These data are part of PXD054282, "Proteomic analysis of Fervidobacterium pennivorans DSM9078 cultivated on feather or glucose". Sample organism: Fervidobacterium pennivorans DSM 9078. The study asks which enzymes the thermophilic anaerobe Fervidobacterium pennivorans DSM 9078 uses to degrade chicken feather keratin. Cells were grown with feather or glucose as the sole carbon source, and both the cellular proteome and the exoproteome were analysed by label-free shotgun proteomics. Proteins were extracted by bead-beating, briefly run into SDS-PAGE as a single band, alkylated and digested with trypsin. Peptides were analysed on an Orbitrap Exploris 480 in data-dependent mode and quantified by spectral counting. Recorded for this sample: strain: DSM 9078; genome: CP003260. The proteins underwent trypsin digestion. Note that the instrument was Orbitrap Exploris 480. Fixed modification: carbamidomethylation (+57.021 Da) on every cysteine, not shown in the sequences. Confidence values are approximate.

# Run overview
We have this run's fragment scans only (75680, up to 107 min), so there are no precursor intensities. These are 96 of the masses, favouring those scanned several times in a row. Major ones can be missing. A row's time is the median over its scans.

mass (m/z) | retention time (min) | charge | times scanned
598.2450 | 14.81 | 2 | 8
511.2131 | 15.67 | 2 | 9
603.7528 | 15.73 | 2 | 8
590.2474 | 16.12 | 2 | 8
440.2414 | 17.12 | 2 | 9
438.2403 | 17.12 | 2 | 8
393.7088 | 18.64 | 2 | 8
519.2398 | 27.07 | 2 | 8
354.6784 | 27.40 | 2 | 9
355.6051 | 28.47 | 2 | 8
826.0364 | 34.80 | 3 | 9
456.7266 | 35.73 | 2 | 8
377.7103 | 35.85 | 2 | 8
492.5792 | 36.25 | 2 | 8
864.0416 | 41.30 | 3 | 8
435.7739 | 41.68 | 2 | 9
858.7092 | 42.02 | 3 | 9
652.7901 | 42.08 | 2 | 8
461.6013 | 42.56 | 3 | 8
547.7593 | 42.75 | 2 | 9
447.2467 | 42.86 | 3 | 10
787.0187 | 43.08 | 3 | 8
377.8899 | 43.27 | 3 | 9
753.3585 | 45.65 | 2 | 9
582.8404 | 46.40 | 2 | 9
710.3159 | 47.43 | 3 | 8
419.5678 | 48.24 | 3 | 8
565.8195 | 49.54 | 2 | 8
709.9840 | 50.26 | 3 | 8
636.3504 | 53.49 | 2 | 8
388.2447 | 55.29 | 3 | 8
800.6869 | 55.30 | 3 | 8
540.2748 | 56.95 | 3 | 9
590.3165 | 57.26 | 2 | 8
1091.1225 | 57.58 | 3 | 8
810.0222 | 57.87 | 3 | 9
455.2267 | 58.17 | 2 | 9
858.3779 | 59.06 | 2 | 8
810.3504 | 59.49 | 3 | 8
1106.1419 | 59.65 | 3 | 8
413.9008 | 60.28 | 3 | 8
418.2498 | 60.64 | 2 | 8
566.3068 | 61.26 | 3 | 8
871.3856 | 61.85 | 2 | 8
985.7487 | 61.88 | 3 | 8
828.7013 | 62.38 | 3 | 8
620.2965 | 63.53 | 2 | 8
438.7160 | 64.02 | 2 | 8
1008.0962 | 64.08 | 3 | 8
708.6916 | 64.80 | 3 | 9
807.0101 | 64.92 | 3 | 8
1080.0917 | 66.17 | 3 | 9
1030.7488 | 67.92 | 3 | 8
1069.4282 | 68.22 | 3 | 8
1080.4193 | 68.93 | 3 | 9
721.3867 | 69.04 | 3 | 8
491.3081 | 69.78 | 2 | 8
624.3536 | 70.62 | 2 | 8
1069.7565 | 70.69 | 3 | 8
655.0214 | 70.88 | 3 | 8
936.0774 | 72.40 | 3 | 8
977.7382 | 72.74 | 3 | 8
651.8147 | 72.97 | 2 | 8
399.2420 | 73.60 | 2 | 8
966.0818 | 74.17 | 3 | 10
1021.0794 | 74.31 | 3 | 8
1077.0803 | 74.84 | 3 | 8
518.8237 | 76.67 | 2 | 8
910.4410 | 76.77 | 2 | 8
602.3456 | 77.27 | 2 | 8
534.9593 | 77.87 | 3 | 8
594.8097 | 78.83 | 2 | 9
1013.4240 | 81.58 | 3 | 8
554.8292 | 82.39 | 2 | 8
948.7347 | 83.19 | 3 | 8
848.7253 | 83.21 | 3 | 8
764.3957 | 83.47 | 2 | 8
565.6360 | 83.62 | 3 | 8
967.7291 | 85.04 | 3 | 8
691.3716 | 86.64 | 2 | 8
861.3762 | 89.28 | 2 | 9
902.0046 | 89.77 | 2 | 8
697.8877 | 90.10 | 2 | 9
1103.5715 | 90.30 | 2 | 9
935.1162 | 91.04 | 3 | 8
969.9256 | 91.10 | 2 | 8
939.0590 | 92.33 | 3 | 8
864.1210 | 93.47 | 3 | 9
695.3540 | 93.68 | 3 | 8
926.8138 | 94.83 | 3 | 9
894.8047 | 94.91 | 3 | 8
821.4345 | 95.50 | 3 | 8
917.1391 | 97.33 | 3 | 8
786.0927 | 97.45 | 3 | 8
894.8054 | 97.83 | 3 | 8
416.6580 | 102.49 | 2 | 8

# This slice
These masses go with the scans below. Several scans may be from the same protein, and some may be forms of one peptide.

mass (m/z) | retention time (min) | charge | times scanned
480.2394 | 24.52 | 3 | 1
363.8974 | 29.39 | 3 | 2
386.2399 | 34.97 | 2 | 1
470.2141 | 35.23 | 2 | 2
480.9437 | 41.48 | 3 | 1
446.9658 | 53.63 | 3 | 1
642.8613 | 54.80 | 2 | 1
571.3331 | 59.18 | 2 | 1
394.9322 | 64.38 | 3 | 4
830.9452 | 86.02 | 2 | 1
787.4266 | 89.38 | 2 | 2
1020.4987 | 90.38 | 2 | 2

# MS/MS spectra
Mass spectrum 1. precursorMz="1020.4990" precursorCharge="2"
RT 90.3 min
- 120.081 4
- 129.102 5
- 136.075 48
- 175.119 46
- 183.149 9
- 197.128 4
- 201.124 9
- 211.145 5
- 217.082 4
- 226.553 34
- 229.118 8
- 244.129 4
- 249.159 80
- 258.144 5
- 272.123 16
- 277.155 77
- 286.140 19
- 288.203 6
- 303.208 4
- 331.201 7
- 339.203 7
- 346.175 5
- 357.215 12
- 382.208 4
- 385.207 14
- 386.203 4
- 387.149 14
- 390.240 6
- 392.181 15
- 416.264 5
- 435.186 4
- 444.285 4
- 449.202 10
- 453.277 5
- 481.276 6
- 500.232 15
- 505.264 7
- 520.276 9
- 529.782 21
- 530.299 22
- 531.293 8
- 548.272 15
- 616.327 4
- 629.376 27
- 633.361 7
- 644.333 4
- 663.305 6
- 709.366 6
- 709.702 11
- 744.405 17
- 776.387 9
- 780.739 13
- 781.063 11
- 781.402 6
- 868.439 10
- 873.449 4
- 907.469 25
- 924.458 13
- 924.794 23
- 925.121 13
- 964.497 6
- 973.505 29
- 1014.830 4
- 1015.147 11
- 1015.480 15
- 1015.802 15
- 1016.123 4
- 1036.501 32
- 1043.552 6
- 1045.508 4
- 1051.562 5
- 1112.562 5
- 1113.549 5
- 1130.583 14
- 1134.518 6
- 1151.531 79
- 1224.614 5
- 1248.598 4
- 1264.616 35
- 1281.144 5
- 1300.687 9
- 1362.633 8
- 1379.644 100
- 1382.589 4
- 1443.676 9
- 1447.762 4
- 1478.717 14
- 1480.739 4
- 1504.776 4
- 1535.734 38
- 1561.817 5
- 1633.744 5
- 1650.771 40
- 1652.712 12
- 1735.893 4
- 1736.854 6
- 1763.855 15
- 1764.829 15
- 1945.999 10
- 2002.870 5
Assigned peaks: 175.119 -> y(1) +R, 288.203 -> y(2) +L, 416.264 -> y(3) +Q, 530.299 -> y(4) +N, 629.376 -> y(5) +V, 744.405 -> y(6) +D, 907.469 -> y(7) +Y, 1036.501 -> y(8) +E, 1151.531 -> y(9) +D, 1264.616 -> y(10) +I, 1379.644 -> y(11) +D, 1478.717 -> y(12) +V, 1535.734 -> y(13) +G, 1650.771 -> y(14) +D, 1763.855 -> y(15) +L, 277.155 -> b(2) +IY, 390.240 -> b(3) +L, 505.264 -> b(4) +D, 776.387 -> b(7) +GVD, 1134.518 -> y(9)-NH3, 1362.633 -> y(11)-NH3, 1633.744 -> y(14)-NH3, 249.159 -> a(2), 201.124 -> internal LD-CO, 229.118 -> internal LD, 272.123 -> internal DGV, 286.140 -> internal LDG, 385.207 -> internal LDGV, 387.149 -> internal DGVD, 392.181 -> internal YLD, 449.202 -> internal YLDG, 136.075 -> imm. Y
Sequences that fit:
1. IYLDGVDIDEYDVNQLR (prob. 99%)
Source protein: Amino acid ABC transporter ATP-binding protein, PAAT family (Ferpe_1206, H9UCQ1)

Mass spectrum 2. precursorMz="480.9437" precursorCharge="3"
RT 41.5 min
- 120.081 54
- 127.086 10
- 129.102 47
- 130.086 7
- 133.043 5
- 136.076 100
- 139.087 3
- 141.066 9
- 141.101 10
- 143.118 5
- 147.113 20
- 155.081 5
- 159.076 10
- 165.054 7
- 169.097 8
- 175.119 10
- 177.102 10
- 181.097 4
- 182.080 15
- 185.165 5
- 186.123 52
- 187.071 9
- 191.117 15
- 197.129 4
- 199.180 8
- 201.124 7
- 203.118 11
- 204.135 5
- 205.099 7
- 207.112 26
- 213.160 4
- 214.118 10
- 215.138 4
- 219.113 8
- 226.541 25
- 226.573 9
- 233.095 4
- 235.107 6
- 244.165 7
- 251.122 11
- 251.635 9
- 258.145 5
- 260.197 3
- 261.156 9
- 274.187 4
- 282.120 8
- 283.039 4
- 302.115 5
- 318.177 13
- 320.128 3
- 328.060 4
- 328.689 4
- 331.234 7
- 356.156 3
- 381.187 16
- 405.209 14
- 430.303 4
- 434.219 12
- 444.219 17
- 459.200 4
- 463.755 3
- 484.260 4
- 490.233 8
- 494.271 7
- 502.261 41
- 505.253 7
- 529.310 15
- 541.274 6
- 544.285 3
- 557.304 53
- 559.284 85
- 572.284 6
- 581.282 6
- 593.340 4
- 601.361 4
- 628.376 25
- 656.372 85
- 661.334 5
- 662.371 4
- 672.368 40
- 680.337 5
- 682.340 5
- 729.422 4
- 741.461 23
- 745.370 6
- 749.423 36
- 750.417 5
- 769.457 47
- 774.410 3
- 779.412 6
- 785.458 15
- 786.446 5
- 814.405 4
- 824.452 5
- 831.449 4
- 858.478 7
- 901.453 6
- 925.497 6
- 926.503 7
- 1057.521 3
Assigned peaks: 147.113 -> y(1) +K, 204.135 -> y(2) +G, 261.156 -> y(3) +G, 318.177 -> y(4) +G, 405.209 -> y(5) +S, 502.261 -> y(6) +P, 251.635 -> y(6)++, 559.284 -> y(7) +G, 672.368 -> y(8) +I, 785.458 -> y(9) +I, 444.219 -> b(4), 557.304 -> b(5) +I, 656.372 -> b(6) +V, 328.689 -> b(6)++, 769.457 -> b(7) +I, 129.102 -> y(1)-H2O, 130.086 -> y(1)-NH3, 186.123 -> y(2)-H2O, 541.274 -> y(7)-H2O, 529.310 -> a(5), 628.376 -> a(6), 741.461 -> a(7), 356.156 -> internal PSGGG
Sequences that fit:
1. RGETIVIIGPSGGGK (prob. 99%)
Source protein: Amino acid ABC transporter ATP-binding protein, PAAT family (Ferpe_1206, H9UCQ1)

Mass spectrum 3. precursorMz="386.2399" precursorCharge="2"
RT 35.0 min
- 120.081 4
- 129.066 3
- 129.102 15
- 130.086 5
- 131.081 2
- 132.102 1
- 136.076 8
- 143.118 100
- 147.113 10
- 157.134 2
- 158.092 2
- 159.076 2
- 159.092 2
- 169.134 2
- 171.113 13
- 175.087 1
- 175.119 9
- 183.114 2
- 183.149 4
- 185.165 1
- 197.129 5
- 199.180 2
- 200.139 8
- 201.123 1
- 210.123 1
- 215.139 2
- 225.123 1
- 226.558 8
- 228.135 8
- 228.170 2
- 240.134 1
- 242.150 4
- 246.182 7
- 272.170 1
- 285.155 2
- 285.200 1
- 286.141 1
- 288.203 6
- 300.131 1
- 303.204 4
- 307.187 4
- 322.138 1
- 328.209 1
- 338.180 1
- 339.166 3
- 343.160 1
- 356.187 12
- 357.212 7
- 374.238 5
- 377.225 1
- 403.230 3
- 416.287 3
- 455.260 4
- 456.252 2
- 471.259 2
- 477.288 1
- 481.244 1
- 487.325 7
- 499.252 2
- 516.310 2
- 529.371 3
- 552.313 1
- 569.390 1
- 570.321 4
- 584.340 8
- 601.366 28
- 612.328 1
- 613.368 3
Assigned peaks: 147.113 -> y(1) +K, 246.182 -> y(2) +V, 374.238 -> y(3) +Q, 487.325 -> y(4) +L, 601.366 -> y(5) +N, 171.113 -> b(2) +GI, 285.155 -> b(3) +N, 129.102 -> y(1)-H2O, 130.086 -> y(1)-NH3, 228.170 -> y(2)-H2O, 357.212 -> y(3)-NH3, 584.340 -> y(5)-NH3, 143.118 -> a(2), 200.139 -> internal IN-CO, 228.135 -> internal IN, 242.150 -> internal LQ, 455.260 -> internal NLQV
Sequences that fit:
1. GINLQVK (prob. 75%)
Source protein: Amino acid ABC transporter ATP-binding protein, PAAT family (Ferpe_1206, H9UCQ1), if the peptide is right

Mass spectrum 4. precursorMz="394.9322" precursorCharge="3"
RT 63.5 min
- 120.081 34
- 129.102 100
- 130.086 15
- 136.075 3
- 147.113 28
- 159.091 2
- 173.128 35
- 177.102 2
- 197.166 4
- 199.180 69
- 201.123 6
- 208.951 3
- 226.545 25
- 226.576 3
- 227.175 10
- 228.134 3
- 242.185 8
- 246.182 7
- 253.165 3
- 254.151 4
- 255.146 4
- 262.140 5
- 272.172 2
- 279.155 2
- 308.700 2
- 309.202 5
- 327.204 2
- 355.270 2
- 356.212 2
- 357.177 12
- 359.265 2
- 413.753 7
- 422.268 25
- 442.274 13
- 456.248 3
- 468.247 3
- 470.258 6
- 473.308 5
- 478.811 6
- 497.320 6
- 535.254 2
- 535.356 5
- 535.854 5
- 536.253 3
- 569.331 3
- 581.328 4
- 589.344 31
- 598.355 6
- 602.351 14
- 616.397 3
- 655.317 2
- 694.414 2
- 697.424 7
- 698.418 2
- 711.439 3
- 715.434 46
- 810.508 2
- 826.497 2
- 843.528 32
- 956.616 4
Assigned peaks: 147.113 -> y(1) +K, 246.182 -> y(2) +V, 359.265 -> y(3) +L, 473.308 -> y(4) +N, 602.351 -> y(5) +E, 715.434 -> y(6) +I, 843.528 -> y(7) +K, 422.268 -> y(7)++, 956.616 -> y(8) +I, 478.811 -> y(8)++, 535.356 -> y(9)++ +I, 227.175 -> b(2) +II, 129.102 -> y(1)-H2O, 130.086 -> y(1)-NH3, 697.424 -> y(6)-H2O, 826.497 -> y(7)-NH3, 413.753 -> y(7)-NH3++, 199.180 -> a(2), 228.134 -> internal NL, 242.185 -> internal IK, 327.204 -> internal NLV, 355.270 -> internal IIK, 357.177 -> internal IEN, 456.248 -> internal ENLV, 470.258 -> internal IENL, 535.854 -> y(9)++ isotope
Sequences that fit:
1. IIIKIENLVK (prob. 99%)
Source protein: Amino acid ABC transporter ATP-binding protein, PAAT family (Ferpe_1206, H9UCQ1)

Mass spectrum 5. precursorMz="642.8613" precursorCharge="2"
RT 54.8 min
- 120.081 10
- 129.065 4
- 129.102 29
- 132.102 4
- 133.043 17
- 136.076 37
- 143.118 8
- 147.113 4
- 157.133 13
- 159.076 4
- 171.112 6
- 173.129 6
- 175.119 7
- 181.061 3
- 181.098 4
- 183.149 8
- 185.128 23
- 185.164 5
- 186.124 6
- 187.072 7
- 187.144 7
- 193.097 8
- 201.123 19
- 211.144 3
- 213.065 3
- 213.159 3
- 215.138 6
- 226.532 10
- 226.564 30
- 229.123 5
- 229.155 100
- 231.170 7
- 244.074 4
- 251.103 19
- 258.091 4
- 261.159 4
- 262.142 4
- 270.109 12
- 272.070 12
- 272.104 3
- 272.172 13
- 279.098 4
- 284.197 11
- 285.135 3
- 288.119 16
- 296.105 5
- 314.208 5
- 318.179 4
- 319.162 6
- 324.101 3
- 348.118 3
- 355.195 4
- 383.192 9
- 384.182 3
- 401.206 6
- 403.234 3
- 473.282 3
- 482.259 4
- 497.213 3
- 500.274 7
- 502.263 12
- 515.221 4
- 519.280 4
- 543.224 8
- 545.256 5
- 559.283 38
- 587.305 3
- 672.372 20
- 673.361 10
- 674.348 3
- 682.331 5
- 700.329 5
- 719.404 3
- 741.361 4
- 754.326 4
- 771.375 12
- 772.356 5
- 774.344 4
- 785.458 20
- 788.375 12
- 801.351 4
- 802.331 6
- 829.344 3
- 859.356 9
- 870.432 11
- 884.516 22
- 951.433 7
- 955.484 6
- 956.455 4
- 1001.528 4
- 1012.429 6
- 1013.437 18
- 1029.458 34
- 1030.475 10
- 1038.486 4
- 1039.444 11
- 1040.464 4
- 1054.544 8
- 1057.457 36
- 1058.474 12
Relative to scan 2, this peptide measures about 156.10 Da lighter. Recurring here: that scan's y(1), y(3), y(4), y(6), y(7), y(8) and y(9). Moved by the same mass: scan 2's b(4) to 288.119 (b(3) here), b(5) to 401.206 (b(4) here), b(6) to 500.274 (b(5) here).
Assigned peaks: 147.113 -> y(1) +K, 261.159 -> y(3) +GG, 318.179 -> y(4) +G, 502.263 -> y(6) +PS, 559.283 -> y(7) +G, 672.372 -> y(8) +I, 785.458 -> y(9) +I, 884.516 -> y(10) +V, 187.072 -> b(2) +GE, 288.119 -> b(3) +T, 401.206 -> b(4) +I, 500.274 -> b(5) +V, 129.102 -> y(1)-H2O, 186.124 -> y(2)-H2O, 270.109 -> b(3)-H2O, 383.192 -> b(4)-H2O, 482.259 -> b(5)-H2O, 159.076 -> a(2)
Sequences that fit:
1. GETIVIIGPSGGGK (prob. 99%)
Source protein: Amino acid ABC transporter ATP-binding protein, PAAT family (Ferpe_1206, H9UCQ1)

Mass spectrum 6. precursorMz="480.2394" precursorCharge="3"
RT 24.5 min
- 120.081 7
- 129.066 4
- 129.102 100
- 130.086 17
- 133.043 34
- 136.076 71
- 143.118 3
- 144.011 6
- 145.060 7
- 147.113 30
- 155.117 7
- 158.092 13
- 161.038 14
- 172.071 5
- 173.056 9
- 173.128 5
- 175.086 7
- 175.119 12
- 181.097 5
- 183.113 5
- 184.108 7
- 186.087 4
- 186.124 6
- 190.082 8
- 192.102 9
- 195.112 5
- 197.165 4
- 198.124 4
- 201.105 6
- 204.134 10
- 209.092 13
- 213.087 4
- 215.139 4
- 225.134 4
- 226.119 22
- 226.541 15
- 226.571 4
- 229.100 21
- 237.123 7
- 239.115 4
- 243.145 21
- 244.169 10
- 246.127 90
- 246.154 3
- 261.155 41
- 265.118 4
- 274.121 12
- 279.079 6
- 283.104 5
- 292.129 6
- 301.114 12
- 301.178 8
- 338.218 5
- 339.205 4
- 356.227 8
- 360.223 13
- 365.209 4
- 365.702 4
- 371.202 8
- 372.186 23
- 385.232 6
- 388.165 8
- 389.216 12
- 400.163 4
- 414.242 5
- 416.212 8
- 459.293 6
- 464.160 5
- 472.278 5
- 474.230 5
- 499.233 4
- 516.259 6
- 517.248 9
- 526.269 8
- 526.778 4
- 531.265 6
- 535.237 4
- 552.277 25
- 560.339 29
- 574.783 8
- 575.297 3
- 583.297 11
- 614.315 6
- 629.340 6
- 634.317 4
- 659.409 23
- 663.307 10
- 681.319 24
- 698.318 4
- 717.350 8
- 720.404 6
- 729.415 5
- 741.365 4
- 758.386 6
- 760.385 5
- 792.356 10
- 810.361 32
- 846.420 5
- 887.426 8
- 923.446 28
Assigned peaks: 147.113 -> y(1) +K, 204.134 -> y(2) +G, 261.155 -> y(3) +G, 389.216 -> y(4) +Q, 195.112 -> y(4)++, 552.277 -> y(5) +Y, 681.319 -> y(6) +E, 810.361 -> y(7) +E, 923.446 -> y(8) +L, 526.269 -> y(9)++ +K, 583.297 -> y(10)++ +N, 274.121 -> b(2) +CI, 388.165 -> b(3) +N, 516.259 -> b(4) +K, 629.340 -> b(5) +L, 758.386 -> b(6) +E, 887.426 -> b(7) +E, 129.102 -> y(1)-H2O, 130.086 -> y(1)-NH3, 186.124 -> y(2)-H2O, 243.145 -> y(3)-H2O, 371.202 -> y(4)-H2O, 372.186 -> y(4)-NH3, 663.307 -> y(6)-H2O, 792.356 -> y(7)-H2O, 574.783 -> y(10)-NH3++, 499.233 -> b(4)-NH3, 741.365 -> b(6)-NH3, 133.043 -> a(1), 246.127 -> a(2), 474.230 -> prec-H2O+++, 158.092 -> internal QG-CO, 186.087 -> internal QG, 292.129 -> internal YQ, 356.227 -> internal INK, 535.237 -> internal LEEY, 136.076 -> imm. Y
Sequences that fit:
1. CINKLEEYQGGK (prob. 99%)
Source protein: Amino acid ABC transporter ATP-binding protein, PAAT family (Ferpe_1206, H9UCQ1)

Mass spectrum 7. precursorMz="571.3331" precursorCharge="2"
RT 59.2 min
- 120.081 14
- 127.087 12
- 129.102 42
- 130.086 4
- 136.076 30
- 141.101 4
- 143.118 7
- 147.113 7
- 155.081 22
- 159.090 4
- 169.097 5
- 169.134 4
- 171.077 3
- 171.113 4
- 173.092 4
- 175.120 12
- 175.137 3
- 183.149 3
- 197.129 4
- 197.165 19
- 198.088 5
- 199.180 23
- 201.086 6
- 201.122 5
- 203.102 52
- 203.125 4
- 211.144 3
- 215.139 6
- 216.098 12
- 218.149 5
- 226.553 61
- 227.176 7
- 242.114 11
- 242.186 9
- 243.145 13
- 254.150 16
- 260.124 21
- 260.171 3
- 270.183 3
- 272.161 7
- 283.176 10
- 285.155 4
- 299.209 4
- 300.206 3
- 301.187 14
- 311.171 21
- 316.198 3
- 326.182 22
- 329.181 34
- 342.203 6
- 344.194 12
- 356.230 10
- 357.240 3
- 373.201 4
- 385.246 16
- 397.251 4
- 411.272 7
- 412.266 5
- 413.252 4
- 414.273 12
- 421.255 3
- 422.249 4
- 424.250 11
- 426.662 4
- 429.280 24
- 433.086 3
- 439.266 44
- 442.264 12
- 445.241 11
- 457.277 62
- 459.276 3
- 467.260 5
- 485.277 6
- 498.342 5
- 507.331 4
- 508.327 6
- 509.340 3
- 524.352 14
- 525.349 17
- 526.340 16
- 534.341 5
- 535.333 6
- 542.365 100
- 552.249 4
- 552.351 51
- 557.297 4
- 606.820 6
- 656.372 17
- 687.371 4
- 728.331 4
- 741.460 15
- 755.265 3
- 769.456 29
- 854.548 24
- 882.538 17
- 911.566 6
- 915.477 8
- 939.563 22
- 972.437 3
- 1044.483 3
Against scan 2, this peptide measures about 299.16 Da lighter. Recurring here: scan 2's b(5), b(6) and b(7). Shifted by that mass: that scan's y(6) to 203.102 (y(2) here), y(7) to 260.124 (y(3) here).
Assigned peaks: 203.102 -> y(2) +PS, 260.124 -> y(3) +G, 557.297 -> b(5), 656.372 -> b(6) +V, 769.456 -> b(7) +I, 882.538 -> b(8) +I, 939.563 -> b(9) +G, 242.114 -> y(3)-H2O, 741.460 -> a(7), 854.548 -> a(8), 911.566 -> a(9)
Sequences that fit:
1. RGETIVIIGPS (prob. 50%)
Source protein: Amino acid ABC transporter ATP-binding protein, PAAT family (Ferpe_1206, H9UCQ1), if the peptide is right

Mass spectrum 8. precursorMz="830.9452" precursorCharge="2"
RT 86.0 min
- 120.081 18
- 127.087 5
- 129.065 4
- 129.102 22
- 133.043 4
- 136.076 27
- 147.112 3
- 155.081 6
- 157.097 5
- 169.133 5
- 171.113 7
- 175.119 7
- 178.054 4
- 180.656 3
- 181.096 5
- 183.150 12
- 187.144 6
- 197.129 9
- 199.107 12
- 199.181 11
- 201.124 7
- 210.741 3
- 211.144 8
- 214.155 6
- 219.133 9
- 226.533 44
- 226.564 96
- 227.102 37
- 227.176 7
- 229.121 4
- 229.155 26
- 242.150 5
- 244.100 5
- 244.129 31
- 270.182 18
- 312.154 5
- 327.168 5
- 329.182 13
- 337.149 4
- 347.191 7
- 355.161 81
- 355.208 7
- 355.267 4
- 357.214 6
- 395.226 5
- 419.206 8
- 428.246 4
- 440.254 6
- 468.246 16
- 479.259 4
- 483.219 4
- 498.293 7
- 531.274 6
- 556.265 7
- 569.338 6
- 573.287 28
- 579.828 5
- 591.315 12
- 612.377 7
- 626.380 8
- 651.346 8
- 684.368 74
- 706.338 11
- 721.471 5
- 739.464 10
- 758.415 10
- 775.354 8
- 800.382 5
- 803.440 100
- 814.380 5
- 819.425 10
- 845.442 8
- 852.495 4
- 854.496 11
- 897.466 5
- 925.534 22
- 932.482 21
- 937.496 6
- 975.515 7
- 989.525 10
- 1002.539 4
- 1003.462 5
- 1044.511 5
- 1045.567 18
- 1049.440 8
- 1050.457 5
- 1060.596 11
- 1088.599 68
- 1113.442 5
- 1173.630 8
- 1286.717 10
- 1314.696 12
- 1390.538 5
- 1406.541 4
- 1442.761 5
Assigned peaks: 219.133 -> y(2) +LS, 347.191 -> y(3) +Q, 573.287 -> y(5) +PE, 157.097 -> b(2) +VG, 270.182 -> b(3) +L, 498.293 -> b(5) +LD, 626.380 -> b(6) +K, 739.464 -> b(7) +I, 854.496 -> b(8) +D, 925.534 -> b(9) +A, 1088.599 -> b(10) +Y, 1314.696 -> b(12) +PE, 1442.761 -> b(13) +Q, 201.124 -> y(2)-H2O, 329.182 -> y(3)-H2O, 556.265 -> y(5)-NH3, 129.102 -> a(2), 1060.596 -> a(10), 337.149 -> internal PEQ-H2O, 355.161 -> internal PEQ, 357.214 -> internal LDK, 468.246 -> internal PEQL, 136.076 -> imm. Y
Sequences that fit:
1. VGLLDKIDAYPEQLS (prob. 99%)
Source protein: Amino acid ABC transporter ATP-binding protein, PAAT family (Ferpe_1206, H9UCQ1)

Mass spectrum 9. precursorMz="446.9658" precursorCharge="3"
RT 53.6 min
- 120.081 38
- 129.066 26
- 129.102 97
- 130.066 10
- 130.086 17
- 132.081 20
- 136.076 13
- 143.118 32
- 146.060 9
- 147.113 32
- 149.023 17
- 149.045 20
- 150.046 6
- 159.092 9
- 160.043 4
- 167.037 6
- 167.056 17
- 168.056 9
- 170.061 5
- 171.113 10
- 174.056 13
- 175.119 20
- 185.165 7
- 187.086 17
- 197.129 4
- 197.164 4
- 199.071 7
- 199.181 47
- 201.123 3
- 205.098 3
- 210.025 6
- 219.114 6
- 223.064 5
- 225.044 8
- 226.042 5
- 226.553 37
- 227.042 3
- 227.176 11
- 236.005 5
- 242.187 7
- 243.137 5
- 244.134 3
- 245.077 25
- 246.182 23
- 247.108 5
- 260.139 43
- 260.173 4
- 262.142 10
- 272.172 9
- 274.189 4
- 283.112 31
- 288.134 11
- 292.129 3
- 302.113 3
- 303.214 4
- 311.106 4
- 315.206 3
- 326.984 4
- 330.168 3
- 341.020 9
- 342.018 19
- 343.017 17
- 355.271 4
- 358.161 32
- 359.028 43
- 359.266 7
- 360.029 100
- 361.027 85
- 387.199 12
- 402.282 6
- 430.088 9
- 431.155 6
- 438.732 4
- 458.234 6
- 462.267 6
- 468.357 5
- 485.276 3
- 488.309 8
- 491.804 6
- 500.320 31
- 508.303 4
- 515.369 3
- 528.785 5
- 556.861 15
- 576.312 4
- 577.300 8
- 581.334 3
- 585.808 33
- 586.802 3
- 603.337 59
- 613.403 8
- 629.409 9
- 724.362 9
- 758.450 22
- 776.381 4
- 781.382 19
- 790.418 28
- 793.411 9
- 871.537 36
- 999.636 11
Relative to scan 4, this peptide measures about 156.10 Da heavier. Shared peaks include scan 4's b(2). Shifted by that mass: that scan's y(1) to 303.214 (y(2) here), y(2) to 402.282 (y(3) here), y(3) to 515.369 (y(4) here), y(4) to 629.409 (y(5) here), y(5) to 758.450 (y(6) here).
Assigned peaks: 175.119 -> y(1) +R, 303.214 -> y(2) +K, 402.282 -> y(3) +V, 515.369 -> y(4) +L, 629.409 -> y(5) +N, 315.206 -> y(5)++, 758.450 -> y(6) +E, 871.537 -> y(7) +I, 999.636 -> y(8) +K, 500.320 -> y(8)++, 556.861 -> y(9)++ +I, 613.403 -> y(10)++ +I, 227.176 -> b(2) +II, 468.357 -> b(4) +IK, 491.804 -> y(8)-NH3++, 199.181 -> a(2)
Sequences that fit:
1. IIIKIENLVKR (prob. 99%)
Source protein: Amino acid ABC transporter ATP-binding protein, PAAT family (Ferpe_1206, H9UCQ1)

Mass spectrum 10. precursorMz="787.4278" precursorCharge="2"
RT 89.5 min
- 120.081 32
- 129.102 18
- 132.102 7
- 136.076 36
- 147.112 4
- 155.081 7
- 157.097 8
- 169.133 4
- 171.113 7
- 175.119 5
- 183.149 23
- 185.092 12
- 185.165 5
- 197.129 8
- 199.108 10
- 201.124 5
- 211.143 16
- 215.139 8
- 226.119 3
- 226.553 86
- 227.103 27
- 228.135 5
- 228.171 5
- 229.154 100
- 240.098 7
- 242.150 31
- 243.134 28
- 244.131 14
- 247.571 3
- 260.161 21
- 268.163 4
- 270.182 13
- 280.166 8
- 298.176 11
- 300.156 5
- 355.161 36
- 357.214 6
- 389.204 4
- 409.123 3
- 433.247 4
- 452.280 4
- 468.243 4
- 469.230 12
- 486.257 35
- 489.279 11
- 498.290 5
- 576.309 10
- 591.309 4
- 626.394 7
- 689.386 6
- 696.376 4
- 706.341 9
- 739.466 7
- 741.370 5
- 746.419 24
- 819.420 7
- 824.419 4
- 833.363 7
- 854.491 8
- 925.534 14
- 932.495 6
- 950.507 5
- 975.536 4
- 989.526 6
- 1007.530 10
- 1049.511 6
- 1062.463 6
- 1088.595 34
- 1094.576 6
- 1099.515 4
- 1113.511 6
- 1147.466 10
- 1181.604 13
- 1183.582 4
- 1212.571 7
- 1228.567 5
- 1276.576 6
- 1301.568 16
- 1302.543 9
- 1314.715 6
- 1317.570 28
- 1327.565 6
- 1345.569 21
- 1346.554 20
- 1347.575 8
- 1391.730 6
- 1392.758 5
Relative to scan 8, the neutral mass is about 87.03 Da lighter. Recurring here: that scan's b(3), b(5), b(6), b(7), b(8), b(9), b(10) and b(12). Moved by the same mass: that scan's y(2) to 132.102 (y(1) here), y(3) to 260.161 (y(2) here), y(5) to 486.257 (y(4) here).
Assigned peaks: 132.102 -> y(1) +L, 260.161 -> y(2) +Q, 389.204 -> y(3) +E, 486.257 -> y(4) +P, 157.097 -> b(2) +VG, 270.182 -> b(3) +L, 498.290 -> b(5) +LD, 626.394 -> b(6) +K, 739.466 -> b(7) +I, 854.491 -> b(8) +D, 925.534 -> b(9) +A, 1088.595 -> b(10) +Y, 1314.715 -> b(12) +PE, 242.150 -> y(2)-H2O, 243.134 -> y(2)-NH3, 468.243 -> y(4)-H2O, 469.230 -> y(4)-NH3, 129.102 -> a(2), 300.156 -> internal IDA, 355.161 -> internal PEQ, 357.214 -> internal LDK, 136.076 -> imm. Y
Sequences that fit:
1. VGLLDKIDAYPEQL (prob. 99%)
Source protein: Amino acid ABC transporter ATP-binding protein, PAAT family (Ferpe_1206, H9UCQ1)

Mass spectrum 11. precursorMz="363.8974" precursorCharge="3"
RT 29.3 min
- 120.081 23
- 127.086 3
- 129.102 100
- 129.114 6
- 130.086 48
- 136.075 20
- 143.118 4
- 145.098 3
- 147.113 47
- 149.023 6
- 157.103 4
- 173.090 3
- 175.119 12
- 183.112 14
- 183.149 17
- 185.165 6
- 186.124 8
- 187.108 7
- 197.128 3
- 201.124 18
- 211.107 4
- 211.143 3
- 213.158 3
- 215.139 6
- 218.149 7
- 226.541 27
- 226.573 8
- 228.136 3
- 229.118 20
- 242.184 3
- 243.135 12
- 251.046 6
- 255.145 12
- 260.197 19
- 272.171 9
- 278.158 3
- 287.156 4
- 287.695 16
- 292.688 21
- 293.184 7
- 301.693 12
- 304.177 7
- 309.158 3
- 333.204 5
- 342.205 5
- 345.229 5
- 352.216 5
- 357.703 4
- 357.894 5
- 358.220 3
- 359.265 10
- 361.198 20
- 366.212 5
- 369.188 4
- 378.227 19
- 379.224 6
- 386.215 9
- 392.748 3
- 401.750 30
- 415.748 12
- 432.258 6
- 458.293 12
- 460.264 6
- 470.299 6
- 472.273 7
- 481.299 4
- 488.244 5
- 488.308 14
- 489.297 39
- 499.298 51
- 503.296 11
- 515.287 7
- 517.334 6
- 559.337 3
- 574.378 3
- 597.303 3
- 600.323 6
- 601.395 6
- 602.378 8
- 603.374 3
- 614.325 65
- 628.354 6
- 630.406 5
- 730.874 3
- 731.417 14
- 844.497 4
Assigned peaks: 147.113 -> y(1) +K, 260.197 -> y(2) +L, 359.265 -> y(3) +V, 488.308 -> y(4) +E, 601.395 -> y(5) +L, 304.177 -> b(2) +RF, 361.198 -> b(3) +G, 489.297 -> b(4) +K, 602.378 -> b(5) +L, 301.693 -> b(5)++, 731.417 -> b(6) +E, 366.212 -> b(6)++, 415.748 -> b(7)++ +V, 129.102 -> y(1)-H2O, 130.086 -> y(1)-NH3, 470.299 -> y(4)-H2O, 292.688 -> b(5)-H2O++, 357.703 -> b(6)-NH3++, 129.114 -> a(1), 333.204 -> a(3), 574.378 -> a(5), 357.894 -> prec-H2O+++, 358.220 -> prec-NH3+++, 342.205 -> internal LEV, 120.081 -> imm. F
Sequences that fit:
1. RFGKLEVLK (prob. 99%)
Source protein: Amino acid ABC transporter ATP-binding protein, PAAT family (Ferpe_1206, H9UCQ1)

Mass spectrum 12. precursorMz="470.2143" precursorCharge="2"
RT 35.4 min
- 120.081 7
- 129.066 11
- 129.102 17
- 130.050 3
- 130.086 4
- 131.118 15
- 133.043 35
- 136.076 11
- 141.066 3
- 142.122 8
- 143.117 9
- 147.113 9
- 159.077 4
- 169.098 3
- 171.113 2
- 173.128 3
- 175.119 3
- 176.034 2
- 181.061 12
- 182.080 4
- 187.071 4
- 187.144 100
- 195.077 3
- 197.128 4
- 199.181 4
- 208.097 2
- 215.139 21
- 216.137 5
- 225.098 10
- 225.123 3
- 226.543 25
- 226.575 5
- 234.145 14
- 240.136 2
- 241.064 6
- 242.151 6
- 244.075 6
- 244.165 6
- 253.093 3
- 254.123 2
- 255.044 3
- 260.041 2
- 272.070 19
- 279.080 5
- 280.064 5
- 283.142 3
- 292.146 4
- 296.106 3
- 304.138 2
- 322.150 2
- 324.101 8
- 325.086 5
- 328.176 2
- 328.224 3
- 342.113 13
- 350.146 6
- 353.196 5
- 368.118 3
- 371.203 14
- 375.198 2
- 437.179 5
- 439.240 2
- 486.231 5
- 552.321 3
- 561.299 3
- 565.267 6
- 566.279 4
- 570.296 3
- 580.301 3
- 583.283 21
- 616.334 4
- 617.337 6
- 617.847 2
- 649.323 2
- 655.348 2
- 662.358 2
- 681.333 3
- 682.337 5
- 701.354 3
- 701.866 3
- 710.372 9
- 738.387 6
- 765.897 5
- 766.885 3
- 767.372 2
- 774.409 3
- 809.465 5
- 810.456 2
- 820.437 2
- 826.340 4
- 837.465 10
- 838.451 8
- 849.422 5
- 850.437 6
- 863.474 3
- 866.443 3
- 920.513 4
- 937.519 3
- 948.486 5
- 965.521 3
Assigned peaks: none
Sequences that fit: not identified

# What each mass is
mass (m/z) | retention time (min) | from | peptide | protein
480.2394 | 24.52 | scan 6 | CINKLEEYQGGK | Amino acid ABC transporter ATP-binding protein, PAAT family (H9UCQ1)
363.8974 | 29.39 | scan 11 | RFGKLEVLK | Amino acid ABC transporter ATP-binding protein, PAAT family (H9UCQ1)
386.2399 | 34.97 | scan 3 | GINLQVK (uncertain) | Amino acid ABC transporter ATP-binding protein, PAAT family (H9UCQ1), if the peptide is right
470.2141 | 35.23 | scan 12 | unknown | -
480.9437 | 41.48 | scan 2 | RGETIVIIGPSGGGK | Amino acid ABC transporter ATP-binding protein, PAAT family (H9UCQ1)
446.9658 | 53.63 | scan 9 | IIIKIENLVKR | Amino acid ABC transporter ATP-binding protein, PAAT family (H9UCQ1)
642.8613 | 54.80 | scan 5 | GETIVIIGPSGGGK | Amino acid ABC transporter ATP-binding protein, PAAT family (H9UCQ1)
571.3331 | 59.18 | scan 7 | RGETIVIIGPS (uncertain) | Amino acid ABC transporter ATP-binding protein, PAAT family (H9UCQ1), if the peptide is right
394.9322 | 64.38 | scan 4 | IIIKIENLVK | Amino acid ABC transporter ATP-binding protein, PAAT family (H9UCQ1)
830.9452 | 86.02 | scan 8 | VGLLDKIDAYPEQLS | Amino acid ABC transporter ATP-binding protein, PAAT family (H9UCQ1)
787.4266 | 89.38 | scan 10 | VGLLDKIDAYPEQL | Amino acid ABC transporter ATP-binding protein, PAAT family (H9UCQ1)
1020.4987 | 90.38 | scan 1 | IYLDGVDIDEYDVNQLR | Amino acid ABC transporter ATP-binding protein, PAAT family (H9UCQ1)

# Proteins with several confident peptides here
- Scans 1, 2, 4, 5, 6, 8, 9, 10 and 11: 9 peptides of Amino acid ABC transporter ATP-binding protein, PAAT family (Ferpe_1206, H9UCQ1). These scans cover residues 21-39, 47-61, 67-95 and 143-157 of its 260 residues. Scans 3 and 7 may belong here too.